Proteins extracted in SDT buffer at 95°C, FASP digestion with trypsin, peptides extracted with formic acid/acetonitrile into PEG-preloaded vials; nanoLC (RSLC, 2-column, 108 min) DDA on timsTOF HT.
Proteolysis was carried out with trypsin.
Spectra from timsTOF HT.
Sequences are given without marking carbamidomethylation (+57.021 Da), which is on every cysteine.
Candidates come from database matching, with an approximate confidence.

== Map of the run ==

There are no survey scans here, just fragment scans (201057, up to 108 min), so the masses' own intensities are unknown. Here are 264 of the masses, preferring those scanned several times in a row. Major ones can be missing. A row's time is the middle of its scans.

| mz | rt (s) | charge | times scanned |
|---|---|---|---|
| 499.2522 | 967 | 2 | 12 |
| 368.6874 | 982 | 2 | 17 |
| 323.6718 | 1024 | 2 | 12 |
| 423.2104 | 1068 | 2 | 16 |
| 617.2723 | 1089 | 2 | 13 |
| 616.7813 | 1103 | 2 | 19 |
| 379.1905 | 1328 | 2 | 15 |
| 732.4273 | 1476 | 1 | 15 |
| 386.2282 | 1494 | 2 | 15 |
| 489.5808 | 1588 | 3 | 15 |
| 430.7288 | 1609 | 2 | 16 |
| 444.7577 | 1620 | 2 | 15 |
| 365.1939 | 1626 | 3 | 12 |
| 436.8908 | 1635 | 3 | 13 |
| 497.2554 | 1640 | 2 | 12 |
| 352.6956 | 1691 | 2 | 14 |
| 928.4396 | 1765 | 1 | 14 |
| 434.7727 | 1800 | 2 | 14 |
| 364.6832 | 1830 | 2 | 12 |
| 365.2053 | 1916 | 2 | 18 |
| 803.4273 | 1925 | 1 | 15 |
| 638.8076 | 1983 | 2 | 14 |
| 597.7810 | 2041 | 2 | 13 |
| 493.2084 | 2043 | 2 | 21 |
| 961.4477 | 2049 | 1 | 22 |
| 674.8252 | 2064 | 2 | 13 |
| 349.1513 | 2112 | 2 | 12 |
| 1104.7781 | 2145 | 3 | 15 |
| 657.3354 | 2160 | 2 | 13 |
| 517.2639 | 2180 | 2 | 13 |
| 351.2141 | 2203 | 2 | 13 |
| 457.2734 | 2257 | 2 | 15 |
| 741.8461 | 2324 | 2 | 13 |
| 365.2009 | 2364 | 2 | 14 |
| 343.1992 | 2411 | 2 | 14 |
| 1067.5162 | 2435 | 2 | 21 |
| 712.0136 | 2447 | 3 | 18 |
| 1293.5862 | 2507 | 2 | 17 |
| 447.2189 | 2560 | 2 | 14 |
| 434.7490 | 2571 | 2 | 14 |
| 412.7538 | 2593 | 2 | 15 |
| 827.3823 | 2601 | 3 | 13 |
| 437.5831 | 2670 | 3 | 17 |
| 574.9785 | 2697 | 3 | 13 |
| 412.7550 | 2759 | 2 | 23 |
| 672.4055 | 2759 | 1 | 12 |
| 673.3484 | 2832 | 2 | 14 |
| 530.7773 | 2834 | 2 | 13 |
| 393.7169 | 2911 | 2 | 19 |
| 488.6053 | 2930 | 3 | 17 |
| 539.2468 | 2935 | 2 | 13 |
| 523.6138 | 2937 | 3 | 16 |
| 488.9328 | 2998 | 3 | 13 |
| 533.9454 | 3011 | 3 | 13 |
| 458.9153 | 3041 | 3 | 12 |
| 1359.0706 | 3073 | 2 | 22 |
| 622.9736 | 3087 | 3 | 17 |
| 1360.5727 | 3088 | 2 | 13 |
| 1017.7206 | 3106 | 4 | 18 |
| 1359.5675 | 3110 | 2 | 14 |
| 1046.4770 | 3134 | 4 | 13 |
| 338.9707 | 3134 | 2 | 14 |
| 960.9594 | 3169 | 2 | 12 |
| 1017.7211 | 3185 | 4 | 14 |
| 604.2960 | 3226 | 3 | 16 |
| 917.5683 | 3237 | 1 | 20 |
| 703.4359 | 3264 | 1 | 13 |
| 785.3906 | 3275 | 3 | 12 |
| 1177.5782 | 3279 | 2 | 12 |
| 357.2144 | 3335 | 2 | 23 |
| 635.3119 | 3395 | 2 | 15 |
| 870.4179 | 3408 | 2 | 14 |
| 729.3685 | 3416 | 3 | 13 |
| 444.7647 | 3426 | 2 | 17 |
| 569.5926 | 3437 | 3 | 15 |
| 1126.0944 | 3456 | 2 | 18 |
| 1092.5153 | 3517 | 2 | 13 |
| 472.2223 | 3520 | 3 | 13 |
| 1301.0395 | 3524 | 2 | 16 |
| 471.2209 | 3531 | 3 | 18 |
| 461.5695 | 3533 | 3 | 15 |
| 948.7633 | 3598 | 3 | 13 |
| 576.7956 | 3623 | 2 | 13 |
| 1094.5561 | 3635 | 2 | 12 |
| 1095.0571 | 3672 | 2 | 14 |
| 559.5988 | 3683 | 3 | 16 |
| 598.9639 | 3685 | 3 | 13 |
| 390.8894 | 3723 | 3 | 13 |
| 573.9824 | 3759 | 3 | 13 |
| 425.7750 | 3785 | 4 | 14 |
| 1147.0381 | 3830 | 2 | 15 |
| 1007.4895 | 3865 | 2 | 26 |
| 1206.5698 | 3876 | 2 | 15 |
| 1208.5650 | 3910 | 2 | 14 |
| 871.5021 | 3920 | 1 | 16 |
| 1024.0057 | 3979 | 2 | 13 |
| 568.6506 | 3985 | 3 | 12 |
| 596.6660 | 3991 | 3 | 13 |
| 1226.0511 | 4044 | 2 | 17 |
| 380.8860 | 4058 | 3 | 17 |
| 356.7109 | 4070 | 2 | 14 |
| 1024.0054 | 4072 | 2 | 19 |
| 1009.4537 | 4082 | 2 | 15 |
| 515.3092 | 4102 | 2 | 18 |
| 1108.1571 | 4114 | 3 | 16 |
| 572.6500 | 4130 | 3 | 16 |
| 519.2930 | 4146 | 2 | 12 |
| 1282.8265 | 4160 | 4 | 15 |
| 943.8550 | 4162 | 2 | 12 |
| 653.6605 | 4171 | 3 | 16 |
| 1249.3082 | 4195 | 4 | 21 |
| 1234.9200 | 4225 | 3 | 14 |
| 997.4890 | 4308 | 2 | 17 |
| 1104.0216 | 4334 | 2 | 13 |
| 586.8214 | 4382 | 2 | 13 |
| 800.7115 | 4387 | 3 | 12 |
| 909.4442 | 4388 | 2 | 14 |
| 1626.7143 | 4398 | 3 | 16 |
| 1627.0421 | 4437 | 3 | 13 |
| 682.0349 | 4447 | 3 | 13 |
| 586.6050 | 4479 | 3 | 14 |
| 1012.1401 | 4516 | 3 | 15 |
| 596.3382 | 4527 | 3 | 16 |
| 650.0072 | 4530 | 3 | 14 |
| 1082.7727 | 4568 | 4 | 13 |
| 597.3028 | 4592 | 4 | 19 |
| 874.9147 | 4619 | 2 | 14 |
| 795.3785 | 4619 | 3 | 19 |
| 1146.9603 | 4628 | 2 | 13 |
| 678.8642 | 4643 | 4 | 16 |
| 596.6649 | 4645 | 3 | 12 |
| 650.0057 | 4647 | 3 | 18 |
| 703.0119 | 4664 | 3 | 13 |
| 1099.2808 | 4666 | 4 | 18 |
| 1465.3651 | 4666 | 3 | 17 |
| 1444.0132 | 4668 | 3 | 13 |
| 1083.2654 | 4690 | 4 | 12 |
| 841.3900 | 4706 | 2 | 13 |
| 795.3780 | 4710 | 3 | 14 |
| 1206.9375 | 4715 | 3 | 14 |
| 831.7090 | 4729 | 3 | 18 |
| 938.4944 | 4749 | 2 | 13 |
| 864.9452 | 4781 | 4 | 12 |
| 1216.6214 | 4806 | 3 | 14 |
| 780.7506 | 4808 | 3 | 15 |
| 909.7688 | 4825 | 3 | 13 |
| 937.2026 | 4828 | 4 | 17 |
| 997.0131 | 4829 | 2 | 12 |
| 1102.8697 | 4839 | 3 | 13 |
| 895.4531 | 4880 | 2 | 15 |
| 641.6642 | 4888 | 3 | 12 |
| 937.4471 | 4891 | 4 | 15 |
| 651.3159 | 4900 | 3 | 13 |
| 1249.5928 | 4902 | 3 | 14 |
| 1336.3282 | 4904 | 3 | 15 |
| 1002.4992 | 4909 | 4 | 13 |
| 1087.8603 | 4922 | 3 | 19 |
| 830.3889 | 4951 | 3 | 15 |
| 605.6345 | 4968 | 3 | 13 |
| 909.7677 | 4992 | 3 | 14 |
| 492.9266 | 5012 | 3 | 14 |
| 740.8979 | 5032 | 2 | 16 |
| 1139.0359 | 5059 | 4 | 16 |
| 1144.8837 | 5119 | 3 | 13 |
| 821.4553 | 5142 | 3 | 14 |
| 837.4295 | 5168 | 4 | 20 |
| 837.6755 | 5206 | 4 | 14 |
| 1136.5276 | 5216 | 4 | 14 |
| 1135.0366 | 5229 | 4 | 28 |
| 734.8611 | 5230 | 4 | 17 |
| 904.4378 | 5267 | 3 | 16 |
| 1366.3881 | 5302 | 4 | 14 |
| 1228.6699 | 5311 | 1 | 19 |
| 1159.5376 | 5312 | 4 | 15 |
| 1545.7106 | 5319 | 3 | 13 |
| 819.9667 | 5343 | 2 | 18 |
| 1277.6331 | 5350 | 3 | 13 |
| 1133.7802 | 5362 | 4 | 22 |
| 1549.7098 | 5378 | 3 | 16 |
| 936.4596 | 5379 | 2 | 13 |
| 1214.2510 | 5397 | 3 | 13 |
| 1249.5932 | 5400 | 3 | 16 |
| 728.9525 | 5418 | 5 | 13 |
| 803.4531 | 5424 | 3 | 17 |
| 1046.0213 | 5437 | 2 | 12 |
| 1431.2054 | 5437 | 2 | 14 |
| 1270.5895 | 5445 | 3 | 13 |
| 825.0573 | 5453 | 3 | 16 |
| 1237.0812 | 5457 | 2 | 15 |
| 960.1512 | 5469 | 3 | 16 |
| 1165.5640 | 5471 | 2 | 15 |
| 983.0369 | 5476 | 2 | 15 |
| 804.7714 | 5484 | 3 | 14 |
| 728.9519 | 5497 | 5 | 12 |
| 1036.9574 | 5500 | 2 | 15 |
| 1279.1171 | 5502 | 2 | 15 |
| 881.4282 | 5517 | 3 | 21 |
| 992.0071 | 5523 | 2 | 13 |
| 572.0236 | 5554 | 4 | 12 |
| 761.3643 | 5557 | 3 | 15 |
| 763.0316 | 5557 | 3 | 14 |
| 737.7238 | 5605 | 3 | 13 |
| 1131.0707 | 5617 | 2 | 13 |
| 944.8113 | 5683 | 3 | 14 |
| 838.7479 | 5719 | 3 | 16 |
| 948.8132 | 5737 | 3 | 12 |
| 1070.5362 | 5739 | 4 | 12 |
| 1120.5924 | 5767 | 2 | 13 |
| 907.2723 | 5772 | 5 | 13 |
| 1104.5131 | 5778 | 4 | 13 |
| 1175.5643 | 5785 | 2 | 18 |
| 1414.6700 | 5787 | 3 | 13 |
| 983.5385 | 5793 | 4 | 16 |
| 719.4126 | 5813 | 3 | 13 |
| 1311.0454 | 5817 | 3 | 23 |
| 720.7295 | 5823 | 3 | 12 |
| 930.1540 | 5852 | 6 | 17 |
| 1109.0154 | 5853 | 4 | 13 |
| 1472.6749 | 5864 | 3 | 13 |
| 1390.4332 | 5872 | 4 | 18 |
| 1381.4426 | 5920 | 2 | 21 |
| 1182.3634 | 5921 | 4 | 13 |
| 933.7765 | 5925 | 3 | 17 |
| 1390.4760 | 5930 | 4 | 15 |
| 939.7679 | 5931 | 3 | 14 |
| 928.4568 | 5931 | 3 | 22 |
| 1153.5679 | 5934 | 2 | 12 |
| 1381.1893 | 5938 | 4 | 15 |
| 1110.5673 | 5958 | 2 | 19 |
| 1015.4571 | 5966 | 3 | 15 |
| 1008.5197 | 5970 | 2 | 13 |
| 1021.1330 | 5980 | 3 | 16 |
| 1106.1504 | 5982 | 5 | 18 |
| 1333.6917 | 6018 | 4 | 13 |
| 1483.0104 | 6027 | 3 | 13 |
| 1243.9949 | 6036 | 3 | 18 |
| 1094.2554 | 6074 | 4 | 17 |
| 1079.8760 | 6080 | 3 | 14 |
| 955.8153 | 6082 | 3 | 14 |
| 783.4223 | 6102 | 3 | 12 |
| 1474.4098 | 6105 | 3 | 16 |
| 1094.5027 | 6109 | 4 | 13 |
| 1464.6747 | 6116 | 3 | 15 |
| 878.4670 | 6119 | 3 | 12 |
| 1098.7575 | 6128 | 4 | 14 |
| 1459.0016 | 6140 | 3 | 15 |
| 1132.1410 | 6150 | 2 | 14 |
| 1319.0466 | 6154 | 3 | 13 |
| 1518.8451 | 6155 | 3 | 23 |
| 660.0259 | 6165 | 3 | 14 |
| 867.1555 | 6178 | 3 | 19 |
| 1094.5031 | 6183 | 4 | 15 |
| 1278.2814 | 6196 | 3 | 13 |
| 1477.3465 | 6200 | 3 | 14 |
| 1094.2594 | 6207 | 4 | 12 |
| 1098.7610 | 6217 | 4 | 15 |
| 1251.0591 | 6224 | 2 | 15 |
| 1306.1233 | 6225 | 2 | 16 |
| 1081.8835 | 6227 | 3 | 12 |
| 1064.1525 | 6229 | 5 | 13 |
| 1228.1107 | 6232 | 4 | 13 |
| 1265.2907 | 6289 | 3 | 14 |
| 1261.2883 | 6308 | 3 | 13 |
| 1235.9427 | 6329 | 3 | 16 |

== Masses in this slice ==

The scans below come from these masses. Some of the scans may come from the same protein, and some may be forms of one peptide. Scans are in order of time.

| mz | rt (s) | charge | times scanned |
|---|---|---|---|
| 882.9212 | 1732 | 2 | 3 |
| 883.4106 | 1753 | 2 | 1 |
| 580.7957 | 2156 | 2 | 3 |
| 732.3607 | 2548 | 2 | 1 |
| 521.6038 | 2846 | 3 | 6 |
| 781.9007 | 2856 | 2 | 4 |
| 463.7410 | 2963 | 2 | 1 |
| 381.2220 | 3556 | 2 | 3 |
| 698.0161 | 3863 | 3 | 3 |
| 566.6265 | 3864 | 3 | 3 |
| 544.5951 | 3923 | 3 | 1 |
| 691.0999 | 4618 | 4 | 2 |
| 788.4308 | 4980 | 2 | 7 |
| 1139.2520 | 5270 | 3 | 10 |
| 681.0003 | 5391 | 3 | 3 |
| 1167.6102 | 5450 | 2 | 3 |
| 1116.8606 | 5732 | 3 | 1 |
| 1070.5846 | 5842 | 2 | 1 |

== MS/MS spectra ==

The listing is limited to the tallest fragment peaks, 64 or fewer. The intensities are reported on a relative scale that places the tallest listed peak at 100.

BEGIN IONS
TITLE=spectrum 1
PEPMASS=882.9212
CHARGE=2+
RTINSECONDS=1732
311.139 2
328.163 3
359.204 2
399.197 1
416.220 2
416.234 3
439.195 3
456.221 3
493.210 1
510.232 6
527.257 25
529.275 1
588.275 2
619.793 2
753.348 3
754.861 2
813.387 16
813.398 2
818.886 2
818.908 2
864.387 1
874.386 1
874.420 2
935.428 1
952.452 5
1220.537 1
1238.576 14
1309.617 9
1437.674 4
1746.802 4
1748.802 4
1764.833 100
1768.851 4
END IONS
Peaks accounted for:
311.139  b4-NH3
328.163  b4
359.204  y3
399.197  int(AQAQ)
439.195  b5-NH3
456.221  b5
510.232  b6-NH3
527.257  b6
588.275  y5
619.793  y11^2
753.348  b8
754.861  y14^2
813.387  y7
818.886  y15^2
864.387  b9-NH3
935.428  b10-NH3
952.452  b10
1238.576  y11
1309.617  y12
1437.674  y13
1764.833  prec
Sequence: GAQAQAPEQAPQNDSPR
Probability: 99%

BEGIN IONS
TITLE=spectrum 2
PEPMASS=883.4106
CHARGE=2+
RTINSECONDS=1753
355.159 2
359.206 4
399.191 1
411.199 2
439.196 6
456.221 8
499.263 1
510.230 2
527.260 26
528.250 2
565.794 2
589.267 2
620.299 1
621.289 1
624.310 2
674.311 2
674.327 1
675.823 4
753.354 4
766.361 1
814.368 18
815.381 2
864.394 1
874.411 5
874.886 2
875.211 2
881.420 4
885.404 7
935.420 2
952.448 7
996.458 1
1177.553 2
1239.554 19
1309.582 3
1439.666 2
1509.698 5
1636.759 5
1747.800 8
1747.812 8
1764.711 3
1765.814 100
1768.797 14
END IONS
Relative to scan 1, this peptide measures about 0.98 Da heavier. Recurring here: that scan's b5, b6, b8, b10 and y3. Shifted by that mass: that scan's y5 to 589.267, y7 to 814.368, y11 to 1239.554.
Peaks accounted for:
355.159  int(PEQ)
359.206  y3
439.196  b5-NH3
456.221  b5
499.263  a6
510.230  b6-NH3
527.260  b6
589.267  y5
624.310  b7
753.354  b8
814.368  y7
864.394  b9-NH3
874.411  prec-H2O^2
874.886  prec-NH3^2
881.420  b9
885.404  y8
935.420  b10-NH3
952.448  b10
996.458  y9-NH3
1177.553  b12
1239.554  y11
1509.698  y14
1765.814  prec
Sequence: GAQAQAPEQAPQN(deam)DSPR
Probability: 95%

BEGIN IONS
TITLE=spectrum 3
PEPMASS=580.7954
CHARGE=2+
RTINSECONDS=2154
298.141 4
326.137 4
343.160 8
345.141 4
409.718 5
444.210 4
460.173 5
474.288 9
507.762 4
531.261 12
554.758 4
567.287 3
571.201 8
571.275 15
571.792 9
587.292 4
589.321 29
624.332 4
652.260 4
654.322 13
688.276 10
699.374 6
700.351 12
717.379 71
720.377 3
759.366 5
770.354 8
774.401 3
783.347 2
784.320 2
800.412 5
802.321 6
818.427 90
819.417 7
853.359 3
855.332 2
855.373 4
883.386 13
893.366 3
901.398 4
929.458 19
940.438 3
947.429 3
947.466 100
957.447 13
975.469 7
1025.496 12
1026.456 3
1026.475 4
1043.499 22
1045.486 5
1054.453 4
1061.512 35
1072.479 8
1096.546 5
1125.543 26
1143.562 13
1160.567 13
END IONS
Peaks accounted for:
326.137  b3-NH3
343.160  b3
345.141  int(NET)
409.718  y7^2
444.210  b4
474.288  y4
531.261  y9^2
571.792  prec-H2O^2
589.321  y5
699.374  y6-H2O
700.351  y6-NH3
717.379  y6
784.320  b7-H2O
800.412  y7-H2O
802.321  b7
818.427  y7
883.386  b8-H2O
901.398  b8
929.458  y8-H2O
947.466  y8
1043.499  y9-H2O
1061.512  y9
Sequence: VNETQDDVLK
Probability: 99%

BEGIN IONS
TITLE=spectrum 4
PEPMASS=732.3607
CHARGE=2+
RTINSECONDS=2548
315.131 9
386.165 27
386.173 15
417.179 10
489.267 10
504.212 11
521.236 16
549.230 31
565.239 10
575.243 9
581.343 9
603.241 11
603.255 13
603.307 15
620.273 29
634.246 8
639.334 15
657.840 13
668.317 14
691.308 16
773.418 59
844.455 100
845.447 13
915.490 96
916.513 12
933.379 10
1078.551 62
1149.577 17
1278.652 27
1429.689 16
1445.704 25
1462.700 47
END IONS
Peaks accounted for:
315.131  b3
386.165  b4
521.236  a5
549.230  b5
603.241  b6-NH3
603.307  y6
620.273  b6
639.334  y13^2
691.308  b7
773.418  y8
844.455  y9
915.490  y10
1078.551  y11
1149.577  y12
Sequence: ADQAYAAGIDGQGVK
Probability: 99%

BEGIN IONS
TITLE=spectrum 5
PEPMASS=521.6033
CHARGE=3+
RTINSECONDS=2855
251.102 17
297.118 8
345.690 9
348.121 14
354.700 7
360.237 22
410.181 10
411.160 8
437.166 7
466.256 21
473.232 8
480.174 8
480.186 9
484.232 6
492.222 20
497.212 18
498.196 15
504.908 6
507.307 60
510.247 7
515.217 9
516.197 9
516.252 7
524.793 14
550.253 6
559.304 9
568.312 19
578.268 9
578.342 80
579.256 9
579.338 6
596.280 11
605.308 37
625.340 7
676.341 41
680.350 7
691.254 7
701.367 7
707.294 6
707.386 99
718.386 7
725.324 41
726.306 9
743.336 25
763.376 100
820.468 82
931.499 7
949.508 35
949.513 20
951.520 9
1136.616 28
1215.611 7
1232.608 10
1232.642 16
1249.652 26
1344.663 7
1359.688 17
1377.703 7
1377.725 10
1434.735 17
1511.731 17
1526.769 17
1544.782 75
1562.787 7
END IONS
Peaks accounted for:
297.118  b3-NH3
360.237  y3
410.181  b4-H2O
411.160  b4-NH3
466.256  y8-H2O^2
497.212  b5-H2O
498.196  b5-NH3
507.307  y4
515.217  b5
524.793  y9^2
559.304  y10-H2O^2
568.312  y10^2
578.342  y5
596.280  b6-H2O
625.340  y11^2
680.350  y12-H2O^2
707.386  y6
725.324  b7-H2O
726.306  b7-NH3
743.336  b7
820.468  y7
931.499  y8-H2O
949.508  y8
1232.642  y11-NH3
1249.652  y11
1359.688  y12-H2O
1377.703  y12
1434.735  y13
1562.787  prec
Sequence: QGQNSVEIEAFGKR
Probability: 99%

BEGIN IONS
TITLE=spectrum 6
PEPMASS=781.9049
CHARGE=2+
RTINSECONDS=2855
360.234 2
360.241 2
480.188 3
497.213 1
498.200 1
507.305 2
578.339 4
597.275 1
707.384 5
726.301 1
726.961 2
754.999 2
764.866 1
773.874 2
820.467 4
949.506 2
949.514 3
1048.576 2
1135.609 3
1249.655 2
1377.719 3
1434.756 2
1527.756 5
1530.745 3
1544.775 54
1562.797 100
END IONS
Same neutral mass as scan 5, at another charge and at about the same time. Recurring here: scan 5's y4, y5, y6, y7, y8, y11, y12 and y13.
Peaks accounted for:
360.234  y3
497.213  b5-H2O
498.200  b5-NH3
507.305  y4
578.339  y5
707.384  y6
726.301  b7-NH3
820.467  y7
949.514  y8
1048.576  y9
1135.609  y10
1249.655  y11
1377.719  y12
1434.756  y13
1562.797  prec
Sequence: QGQNSVEIEAFGKR
Probability: 99%

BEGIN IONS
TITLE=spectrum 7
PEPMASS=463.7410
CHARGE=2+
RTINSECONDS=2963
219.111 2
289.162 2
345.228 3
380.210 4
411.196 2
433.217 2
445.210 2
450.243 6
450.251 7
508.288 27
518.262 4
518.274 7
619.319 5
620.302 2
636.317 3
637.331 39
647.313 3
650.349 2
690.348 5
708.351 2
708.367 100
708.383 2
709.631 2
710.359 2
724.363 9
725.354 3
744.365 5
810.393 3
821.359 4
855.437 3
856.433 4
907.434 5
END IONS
Peaks accounted for:
219.111  b2
345.228  y3
508.288  y4
619.319  y5-H2O
620.302  y5-NH3
637.331  y5
708.367  y6
855.437  y7
Sequence: AFAEYGLR
Probability: 99%

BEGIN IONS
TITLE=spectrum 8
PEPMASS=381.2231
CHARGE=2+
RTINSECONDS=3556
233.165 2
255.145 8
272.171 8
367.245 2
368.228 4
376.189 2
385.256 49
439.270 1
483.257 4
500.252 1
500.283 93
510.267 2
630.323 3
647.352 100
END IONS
Peaks accounted for: -
Sequence: unassigned

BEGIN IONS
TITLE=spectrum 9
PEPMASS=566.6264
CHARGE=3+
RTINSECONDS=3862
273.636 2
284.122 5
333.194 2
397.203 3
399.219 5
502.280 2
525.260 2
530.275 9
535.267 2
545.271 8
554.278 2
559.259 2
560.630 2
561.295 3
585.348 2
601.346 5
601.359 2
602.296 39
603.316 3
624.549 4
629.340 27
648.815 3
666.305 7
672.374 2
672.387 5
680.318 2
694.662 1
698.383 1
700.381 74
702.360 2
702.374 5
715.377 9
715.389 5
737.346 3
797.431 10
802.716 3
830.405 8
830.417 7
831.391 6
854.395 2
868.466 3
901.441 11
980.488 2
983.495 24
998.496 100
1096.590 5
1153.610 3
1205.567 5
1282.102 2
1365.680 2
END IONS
Peaks accounted for:
284.122  int(PAD)
333.194  y2
399.219  b7^2
502.280  a4
530.275  b4
535.267  y10^2
545.271  y4
601.346  a5
602.296  y5
629.340  b5
672.387  a6
700.381  b6
715.377  y6
797.431  b7
830.405  y7
868.466  b8
901.441  y8
980.488  y9-H2O
983.495  b9
998.496  y9
1153.610  b11
1365.680  b13
Sequence: FRPEVAPADLGPDWK
Probability: 99%

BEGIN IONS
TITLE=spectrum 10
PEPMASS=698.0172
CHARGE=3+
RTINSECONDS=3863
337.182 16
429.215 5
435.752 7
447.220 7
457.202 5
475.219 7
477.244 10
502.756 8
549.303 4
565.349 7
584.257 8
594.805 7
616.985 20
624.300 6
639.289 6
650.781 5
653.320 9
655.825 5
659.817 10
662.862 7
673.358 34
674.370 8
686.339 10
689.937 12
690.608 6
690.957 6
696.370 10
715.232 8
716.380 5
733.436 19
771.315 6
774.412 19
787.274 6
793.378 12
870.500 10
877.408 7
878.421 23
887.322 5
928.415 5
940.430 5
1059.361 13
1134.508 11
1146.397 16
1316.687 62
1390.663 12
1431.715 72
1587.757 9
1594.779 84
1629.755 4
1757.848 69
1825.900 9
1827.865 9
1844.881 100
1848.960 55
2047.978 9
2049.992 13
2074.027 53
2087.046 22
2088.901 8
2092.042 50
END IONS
Peaks accounted for:
337.182  y7^2
477.244  y5
616.985  y18^3
624.300  b11^2
659.817  b12^2
673.358  y7
774.412  y8
878.421  b17-H2O^2
1134.508  b10
1848.960  y18
2092.042  prec
Sequence: QDPAELDHIDLATPVSAGSR
Probability: 90%

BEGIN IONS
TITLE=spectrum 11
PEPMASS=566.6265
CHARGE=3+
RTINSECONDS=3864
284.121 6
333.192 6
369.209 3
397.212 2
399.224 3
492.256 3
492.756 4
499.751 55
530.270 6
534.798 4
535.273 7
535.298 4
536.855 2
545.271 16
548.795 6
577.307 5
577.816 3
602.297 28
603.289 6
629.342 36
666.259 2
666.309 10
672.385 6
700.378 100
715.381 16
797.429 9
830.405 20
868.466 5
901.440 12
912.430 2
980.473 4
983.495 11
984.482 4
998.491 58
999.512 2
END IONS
The same precursor as scan 9 and at about the same time. Shared peaks include scan 9's y2, y4, y5, y6, y7, y8, y9 and y10^2.
Peaks accounted for:
333.192  y2
399.224  b7^2
492.256  b9^2
492.756  b9^2 M+1
499.751  y9^2
530.270  b4
535.273  y10^2
545.271  y4
548.795  b10^2
577.307  b11^2
602.297  y5
629.342  b5
672.385  a6
700.378  b6
715.381  y6
797.429  b7
830.405  y7
868.466  b8
901.440  y8
980.473  y9-H2O
983.495  b9
998.491  y9
Sequence: FRPEVAPADLGPDWK
Probability: 99%

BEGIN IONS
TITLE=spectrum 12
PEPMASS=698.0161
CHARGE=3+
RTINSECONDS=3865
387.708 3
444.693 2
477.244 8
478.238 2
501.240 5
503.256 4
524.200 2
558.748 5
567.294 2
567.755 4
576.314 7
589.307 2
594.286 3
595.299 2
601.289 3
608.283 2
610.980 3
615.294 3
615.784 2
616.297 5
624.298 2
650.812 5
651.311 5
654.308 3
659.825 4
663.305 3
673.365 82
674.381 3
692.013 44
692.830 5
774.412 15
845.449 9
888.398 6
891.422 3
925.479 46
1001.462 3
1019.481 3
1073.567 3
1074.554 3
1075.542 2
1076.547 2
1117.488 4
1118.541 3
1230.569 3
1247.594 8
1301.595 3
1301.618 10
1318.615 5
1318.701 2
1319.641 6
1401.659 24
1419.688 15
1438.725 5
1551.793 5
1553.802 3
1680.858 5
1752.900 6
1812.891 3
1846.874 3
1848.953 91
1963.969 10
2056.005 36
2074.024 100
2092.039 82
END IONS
The same precursor as scan 10 and at about the same time. The peaks in common include scan 10's b11^2, b12^2, y5, y7, y8 and y18.
Peaks accounted for:
387.708  y8^2
444.693  b8-H2O^2
477.244  y5
501.240  b9-H2O^2
524.200  b5-NH3
558.748  b10-H2O^2
567.755  b10^2
576.314  y6
615.294  b11-H2O^2
615.784  b11-NH3^2
624.298  b11^2
650.812  b12-H2O^2
651.311  b12-NH3^2
654.308  b6
659.825  b12^2
673.365  y7
692.013  prec-H2O^3
774.412  y8
845.449  y9
888.398  b8-H2O
1001.462  b9-H2O
1019.481  b9
1073.567  y11
1117.488  b10-NH3
1230.569  b11-NH3
1247.594  b11
1301.595  b12-NH3
1318.615  b12
1401.659  b13-H2O
1419.688  b13
1438.725  y14
1551.793  y15
1680.858  y16
1812.891  b18-H2O
1848.953  y18
1963.969  y19
2092.039  prec
Sequence: QDPAELDHIDLATPVSAGSR
Probability: 99%

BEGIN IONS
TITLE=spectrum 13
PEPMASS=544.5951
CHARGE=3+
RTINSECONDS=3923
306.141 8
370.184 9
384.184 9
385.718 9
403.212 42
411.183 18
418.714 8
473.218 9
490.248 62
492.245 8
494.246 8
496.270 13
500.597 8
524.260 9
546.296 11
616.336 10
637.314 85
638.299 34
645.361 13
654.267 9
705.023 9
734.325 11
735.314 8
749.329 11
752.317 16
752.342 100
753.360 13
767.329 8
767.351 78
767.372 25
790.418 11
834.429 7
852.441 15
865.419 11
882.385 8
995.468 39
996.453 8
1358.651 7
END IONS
Peaks accounted for:
384.184  b6^2
403.212  y3
411.183  b3
473.218  y4-NH3
490.248  y4
496.270  a4
524.260  b4
637.314  y5
638.299  b5
734.325  y6-H2O
735.314  y6-NH3
749.329  b6-H2O
752.342  y6
767.351  b6
865.419  y7
995.468  b8
1358.651  y11
Sequence: LCHLNELDFSPMR
Probability: 99%

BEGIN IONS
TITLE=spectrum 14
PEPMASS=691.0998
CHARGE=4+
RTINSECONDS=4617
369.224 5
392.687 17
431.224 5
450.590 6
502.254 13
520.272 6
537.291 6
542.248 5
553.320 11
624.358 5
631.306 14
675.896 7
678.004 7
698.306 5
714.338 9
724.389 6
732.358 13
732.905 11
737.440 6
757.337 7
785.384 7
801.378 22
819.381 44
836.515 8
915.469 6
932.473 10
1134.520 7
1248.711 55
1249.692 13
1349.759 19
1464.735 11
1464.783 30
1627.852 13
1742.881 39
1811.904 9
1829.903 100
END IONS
Peaks accounted for:
369.224  y6^2
431.224  b4
450.590  y12^3
502.254  b5
553.320  y4
624.358  y5
631.306  b6
698.306  b13-NH3^2
714.338  b7-H2O
724.389  y13-NH3^2
732.358  b7
732.905  y13^2
737.440  y6
757.337  b14^2
801.378  b8-H2O
819.381  b8
836.515  y7
915.469  y16^2
932.473  b9
1134.520  b11
1248.711  y11
1349.759  y12
1464.783  y13
1627.852  y14
1742.881  y15
1811.904  y16-H2O
1829.903  y16
Sequence: KQSSAETSISDYDTPLSDVLAHQLR
Probability: 99%

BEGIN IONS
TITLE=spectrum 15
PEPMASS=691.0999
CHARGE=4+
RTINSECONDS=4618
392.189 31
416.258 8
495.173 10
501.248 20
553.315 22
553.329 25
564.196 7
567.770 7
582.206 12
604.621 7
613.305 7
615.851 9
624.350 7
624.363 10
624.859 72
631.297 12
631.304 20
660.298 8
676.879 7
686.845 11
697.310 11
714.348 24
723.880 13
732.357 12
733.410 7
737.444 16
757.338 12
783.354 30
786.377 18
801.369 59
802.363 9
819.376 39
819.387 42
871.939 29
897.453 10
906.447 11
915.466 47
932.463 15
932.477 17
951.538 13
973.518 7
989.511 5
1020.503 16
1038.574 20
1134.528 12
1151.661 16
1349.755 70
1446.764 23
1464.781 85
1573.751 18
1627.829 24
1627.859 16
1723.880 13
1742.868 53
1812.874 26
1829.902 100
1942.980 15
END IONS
Same precursor as scan 14 and at about the same time. Shared peaks include that scan's y5, y6, y12, y13, y14, y15, y16 and y16^2.
Peaks accounted for:
416.258  y3
495.173  int(DYDT)
501.248  b10-H2O^2
553.315  y4
567.770  b11^2
613.305  b6-H2O
615.851  y11-H2O^2
624.363  y5
624.859  y11^2
631.304  b6
686.845  prec-NH3^4
714.348  b7-H2O
723.880  y13-H2O^2
732.357  b7
737.444  y6
757.338  b14^2
801.369  b8-H2O
802.363  b8-NH3
819.387  b8
871.939  y15^2
906.447  y16-H2O^2
915.466  y16^2
932.463  b9
951.538  y8
1038.574  y9
1134.528  b11
1151.661  y10
1349.755  y12
1446.764  y13-H2O
1464.781  y13
1627.829  y14
1742.868  y15
1812.874  y16-NH3
1829.902  y16
1942.980  y17
Sequence: KQSSAETSISDYDTPLSDVLAHQLR
Probability: 99%

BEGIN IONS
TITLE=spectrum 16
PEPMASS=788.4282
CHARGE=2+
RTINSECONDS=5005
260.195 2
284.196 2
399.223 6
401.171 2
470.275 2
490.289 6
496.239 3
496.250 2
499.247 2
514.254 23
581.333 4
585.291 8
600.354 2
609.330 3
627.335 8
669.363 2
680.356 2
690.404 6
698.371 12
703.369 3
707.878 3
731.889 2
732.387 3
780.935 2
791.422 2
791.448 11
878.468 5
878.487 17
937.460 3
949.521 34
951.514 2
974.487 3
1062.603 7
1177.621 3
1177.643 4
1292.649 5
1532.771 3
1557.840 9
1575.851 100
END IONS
Peaks accounted for:
260.195  y2
284.196  b3
399.223  b4
490.289  y4
496.239  b5-H2O
514.254  b5
609.330  b6-H2O
627.335  b6
680.356  b7-H2O
690.404  y6
698.371  b7
703.369  y13^2
731.889  y14^2
732.387  y14^2 M+1
791.448  y7
878.487  y8
949.521  y9
1062.603  y10
1177.621  y11
1292.649  y12
1575.851  prec
Sequence: LGLDDLASTSLETLK
Probability: 99%

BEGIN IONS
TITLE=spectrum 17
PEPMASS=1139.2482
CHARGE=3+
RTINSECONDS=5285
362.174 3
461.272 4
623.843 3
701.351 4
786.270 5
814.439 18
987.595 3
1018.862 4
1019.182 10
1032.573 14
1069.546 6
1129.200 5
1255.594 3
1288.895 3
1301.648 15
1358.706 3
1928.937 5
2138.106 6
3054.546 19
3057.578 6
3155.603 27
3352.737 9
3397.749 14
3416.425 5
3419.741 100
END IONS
Peaks accounted for: -
Sequence: none found

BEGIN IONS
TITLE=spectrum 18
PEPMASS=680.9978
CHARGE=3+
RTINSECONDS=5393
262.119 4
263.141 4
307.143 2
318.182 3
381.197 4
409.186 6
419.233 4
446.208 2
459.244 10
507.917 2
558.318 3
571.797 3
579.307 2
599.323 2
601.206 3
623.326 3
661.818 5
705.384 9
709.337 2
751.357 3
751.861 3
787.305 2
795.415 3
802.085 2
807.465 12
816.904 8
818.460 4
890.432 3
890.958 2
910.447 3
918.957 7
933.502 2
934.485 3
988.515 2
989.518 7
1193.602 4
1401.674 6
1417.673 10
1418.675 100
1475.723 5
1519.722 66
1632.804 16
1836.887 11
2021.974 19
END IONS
Peaks accounted for:
262.119  b3
318.182  int(GFI)
409.186  b4
459.244  y3
558.318  y4
623.326  b6
705.384  y5
751.357  y13-H2O^2
751.861  y13-NH3^2
816.904  y14^2
890.432  y15^2
910.447  y16-NH3^2
918.957  y16^2
1418.675  y12
1519.722  y13
1632.804  y14
1836.887  y16
Sequence: GFGFITPESGEDVFVHFR
Probability: 90%

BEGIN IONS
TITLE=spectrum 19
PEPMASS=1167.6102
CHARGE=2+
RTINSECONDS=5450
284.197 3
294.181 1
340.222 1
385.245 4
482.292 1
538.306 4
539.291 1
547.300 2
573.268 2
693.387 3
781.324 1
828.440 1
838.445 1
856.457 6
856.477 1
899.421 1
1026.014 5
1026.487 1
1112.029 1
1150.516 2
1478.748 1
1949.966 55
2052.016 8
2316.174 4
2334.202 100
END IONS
Peaks accounted for:
284.197  b3
294.181  y2
385.245  b4
482.292  b5
538.306  y4
693.387  b7
838.445  b8-H2O
856.457  b8
1026.014  y18^2
1478.748  y13
1949.966  y17
2334.202  prec
Sequence: GLITPPNYPINEGTSLEPFFK
Probability: 90%

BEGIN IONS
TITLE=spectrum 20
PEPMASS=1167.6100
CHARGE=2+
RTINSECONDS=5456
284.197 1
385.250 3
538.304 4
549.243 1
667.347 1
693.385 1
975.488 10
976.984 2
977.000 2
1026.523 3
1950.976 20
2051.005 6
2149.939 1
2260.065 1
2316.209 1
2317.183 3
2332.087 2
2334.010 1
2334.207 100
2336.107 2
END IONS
The same precursor as scan 19 and at about the same time. The peaks in common include scan 19's b3, b4 and y4.
Peaks accounted for:
284.197  b3
385.250  b4
538.304  y4
667.347  y5
975.488  y17^2
2051.005  y18
2334.207  prec
Sequence: GLITPPNYPINEGTSLEPFFK
Probability: 90%

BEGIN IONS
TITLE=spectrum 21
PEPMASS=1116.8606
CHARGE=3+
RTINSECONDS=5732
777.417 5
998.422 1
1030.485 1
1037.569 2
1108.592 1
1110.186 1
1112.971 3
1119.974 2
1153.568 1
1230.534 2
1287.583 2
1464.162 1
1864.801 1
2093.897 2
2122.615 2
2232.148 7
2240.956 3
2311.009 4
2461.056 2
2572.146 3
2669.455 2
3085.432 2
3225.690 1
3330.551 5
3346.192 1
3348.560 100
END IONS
Peaks accounted for:
777.417  y7
1037.569  y9
2093.897  b20
2240.956  b21
2572.146  b24
3348.560  prec
Sequence: VYVGANDGMLHGFDTDGNETFAFIPSAVFEK
Probability: 60%
Other possibilities: none of these (40%)

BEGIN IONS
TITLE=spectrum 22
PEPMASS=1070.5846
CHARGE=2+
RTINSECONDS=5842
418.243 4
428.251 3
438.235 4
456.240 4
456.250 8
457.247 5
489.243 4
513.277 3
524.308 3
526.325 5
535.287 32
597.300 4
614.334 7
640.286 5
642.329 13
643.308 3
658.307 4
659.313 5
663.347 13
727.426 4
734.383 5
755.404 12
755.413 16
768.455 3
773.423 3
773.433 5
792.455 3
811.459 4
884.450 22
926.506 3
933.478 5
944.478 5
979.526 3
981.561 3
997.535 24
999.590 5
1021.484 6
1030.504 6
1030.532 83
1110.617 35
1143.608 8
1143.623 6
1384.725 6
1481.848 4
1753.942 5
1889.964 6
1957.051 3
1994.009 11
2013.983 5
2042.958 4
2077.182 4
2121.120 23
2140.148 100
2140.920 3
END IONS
Peaks accounted for:
428.251  a5
438.235  y3
456.250  b5
535.287  y4
614.334  a6
642.329  b6
663.347  y5
734.383  y6
755.404  b7
884.450  b8
926.506  y16-NH3^2
933.478  y8
979.526  b9-H2O
997.535  b9
1030.532  y9
1110.617  b10
1143.623  y10
2140.148  prec
Sequence: AAEALWLELLPQAAQPYQK
Probability: 99%

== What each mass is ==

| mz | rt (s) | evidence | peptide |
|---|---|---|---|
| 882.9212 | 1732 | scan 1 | GAQAQAPEQAPQNDSPR |
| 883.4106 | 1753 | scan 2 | GAQAQAPEQAPQN(deam)DSPR |
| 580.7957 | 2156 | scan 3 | VNETQDDVLK |
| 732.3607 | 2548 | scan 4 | ADQAYAAGIDGQGVK |
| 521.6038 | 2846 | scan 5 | QGQNSVEIEAFGKR |
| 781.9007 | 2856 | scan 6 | QGQNSVEIEAFGKR |
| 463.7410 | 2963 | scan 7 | AFAEYGLR |
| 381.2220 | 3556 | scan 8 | unlabelled |
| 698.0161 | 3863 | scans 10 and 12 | QDPAELDHIDLATPVSAGSR |
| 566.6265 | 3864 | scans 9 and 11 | FRPEVAPADLGPDWK |
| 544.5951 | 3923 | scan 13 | LCHLNELDFSPMR |
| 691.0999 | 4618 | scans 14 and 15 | KQSSAETSISDYDTPLSDVLAHQLR |
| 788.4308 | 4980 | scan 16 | LGLDDLASTSLETLK |
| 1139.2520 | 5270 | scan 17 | unlabelled |
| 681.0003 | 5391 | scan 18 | GFGFITPESGEDVFVHFR |
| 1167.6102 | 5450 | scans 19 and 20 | GLITPPNYPINEGTSLEPFFK |
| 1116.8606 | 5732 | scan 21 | VYVGANDGMLHGFDTDGNETFAFIPSAVFEK (uncertain) |
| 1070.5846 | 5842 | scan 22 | AAEALWLELLPQAAQPYQK |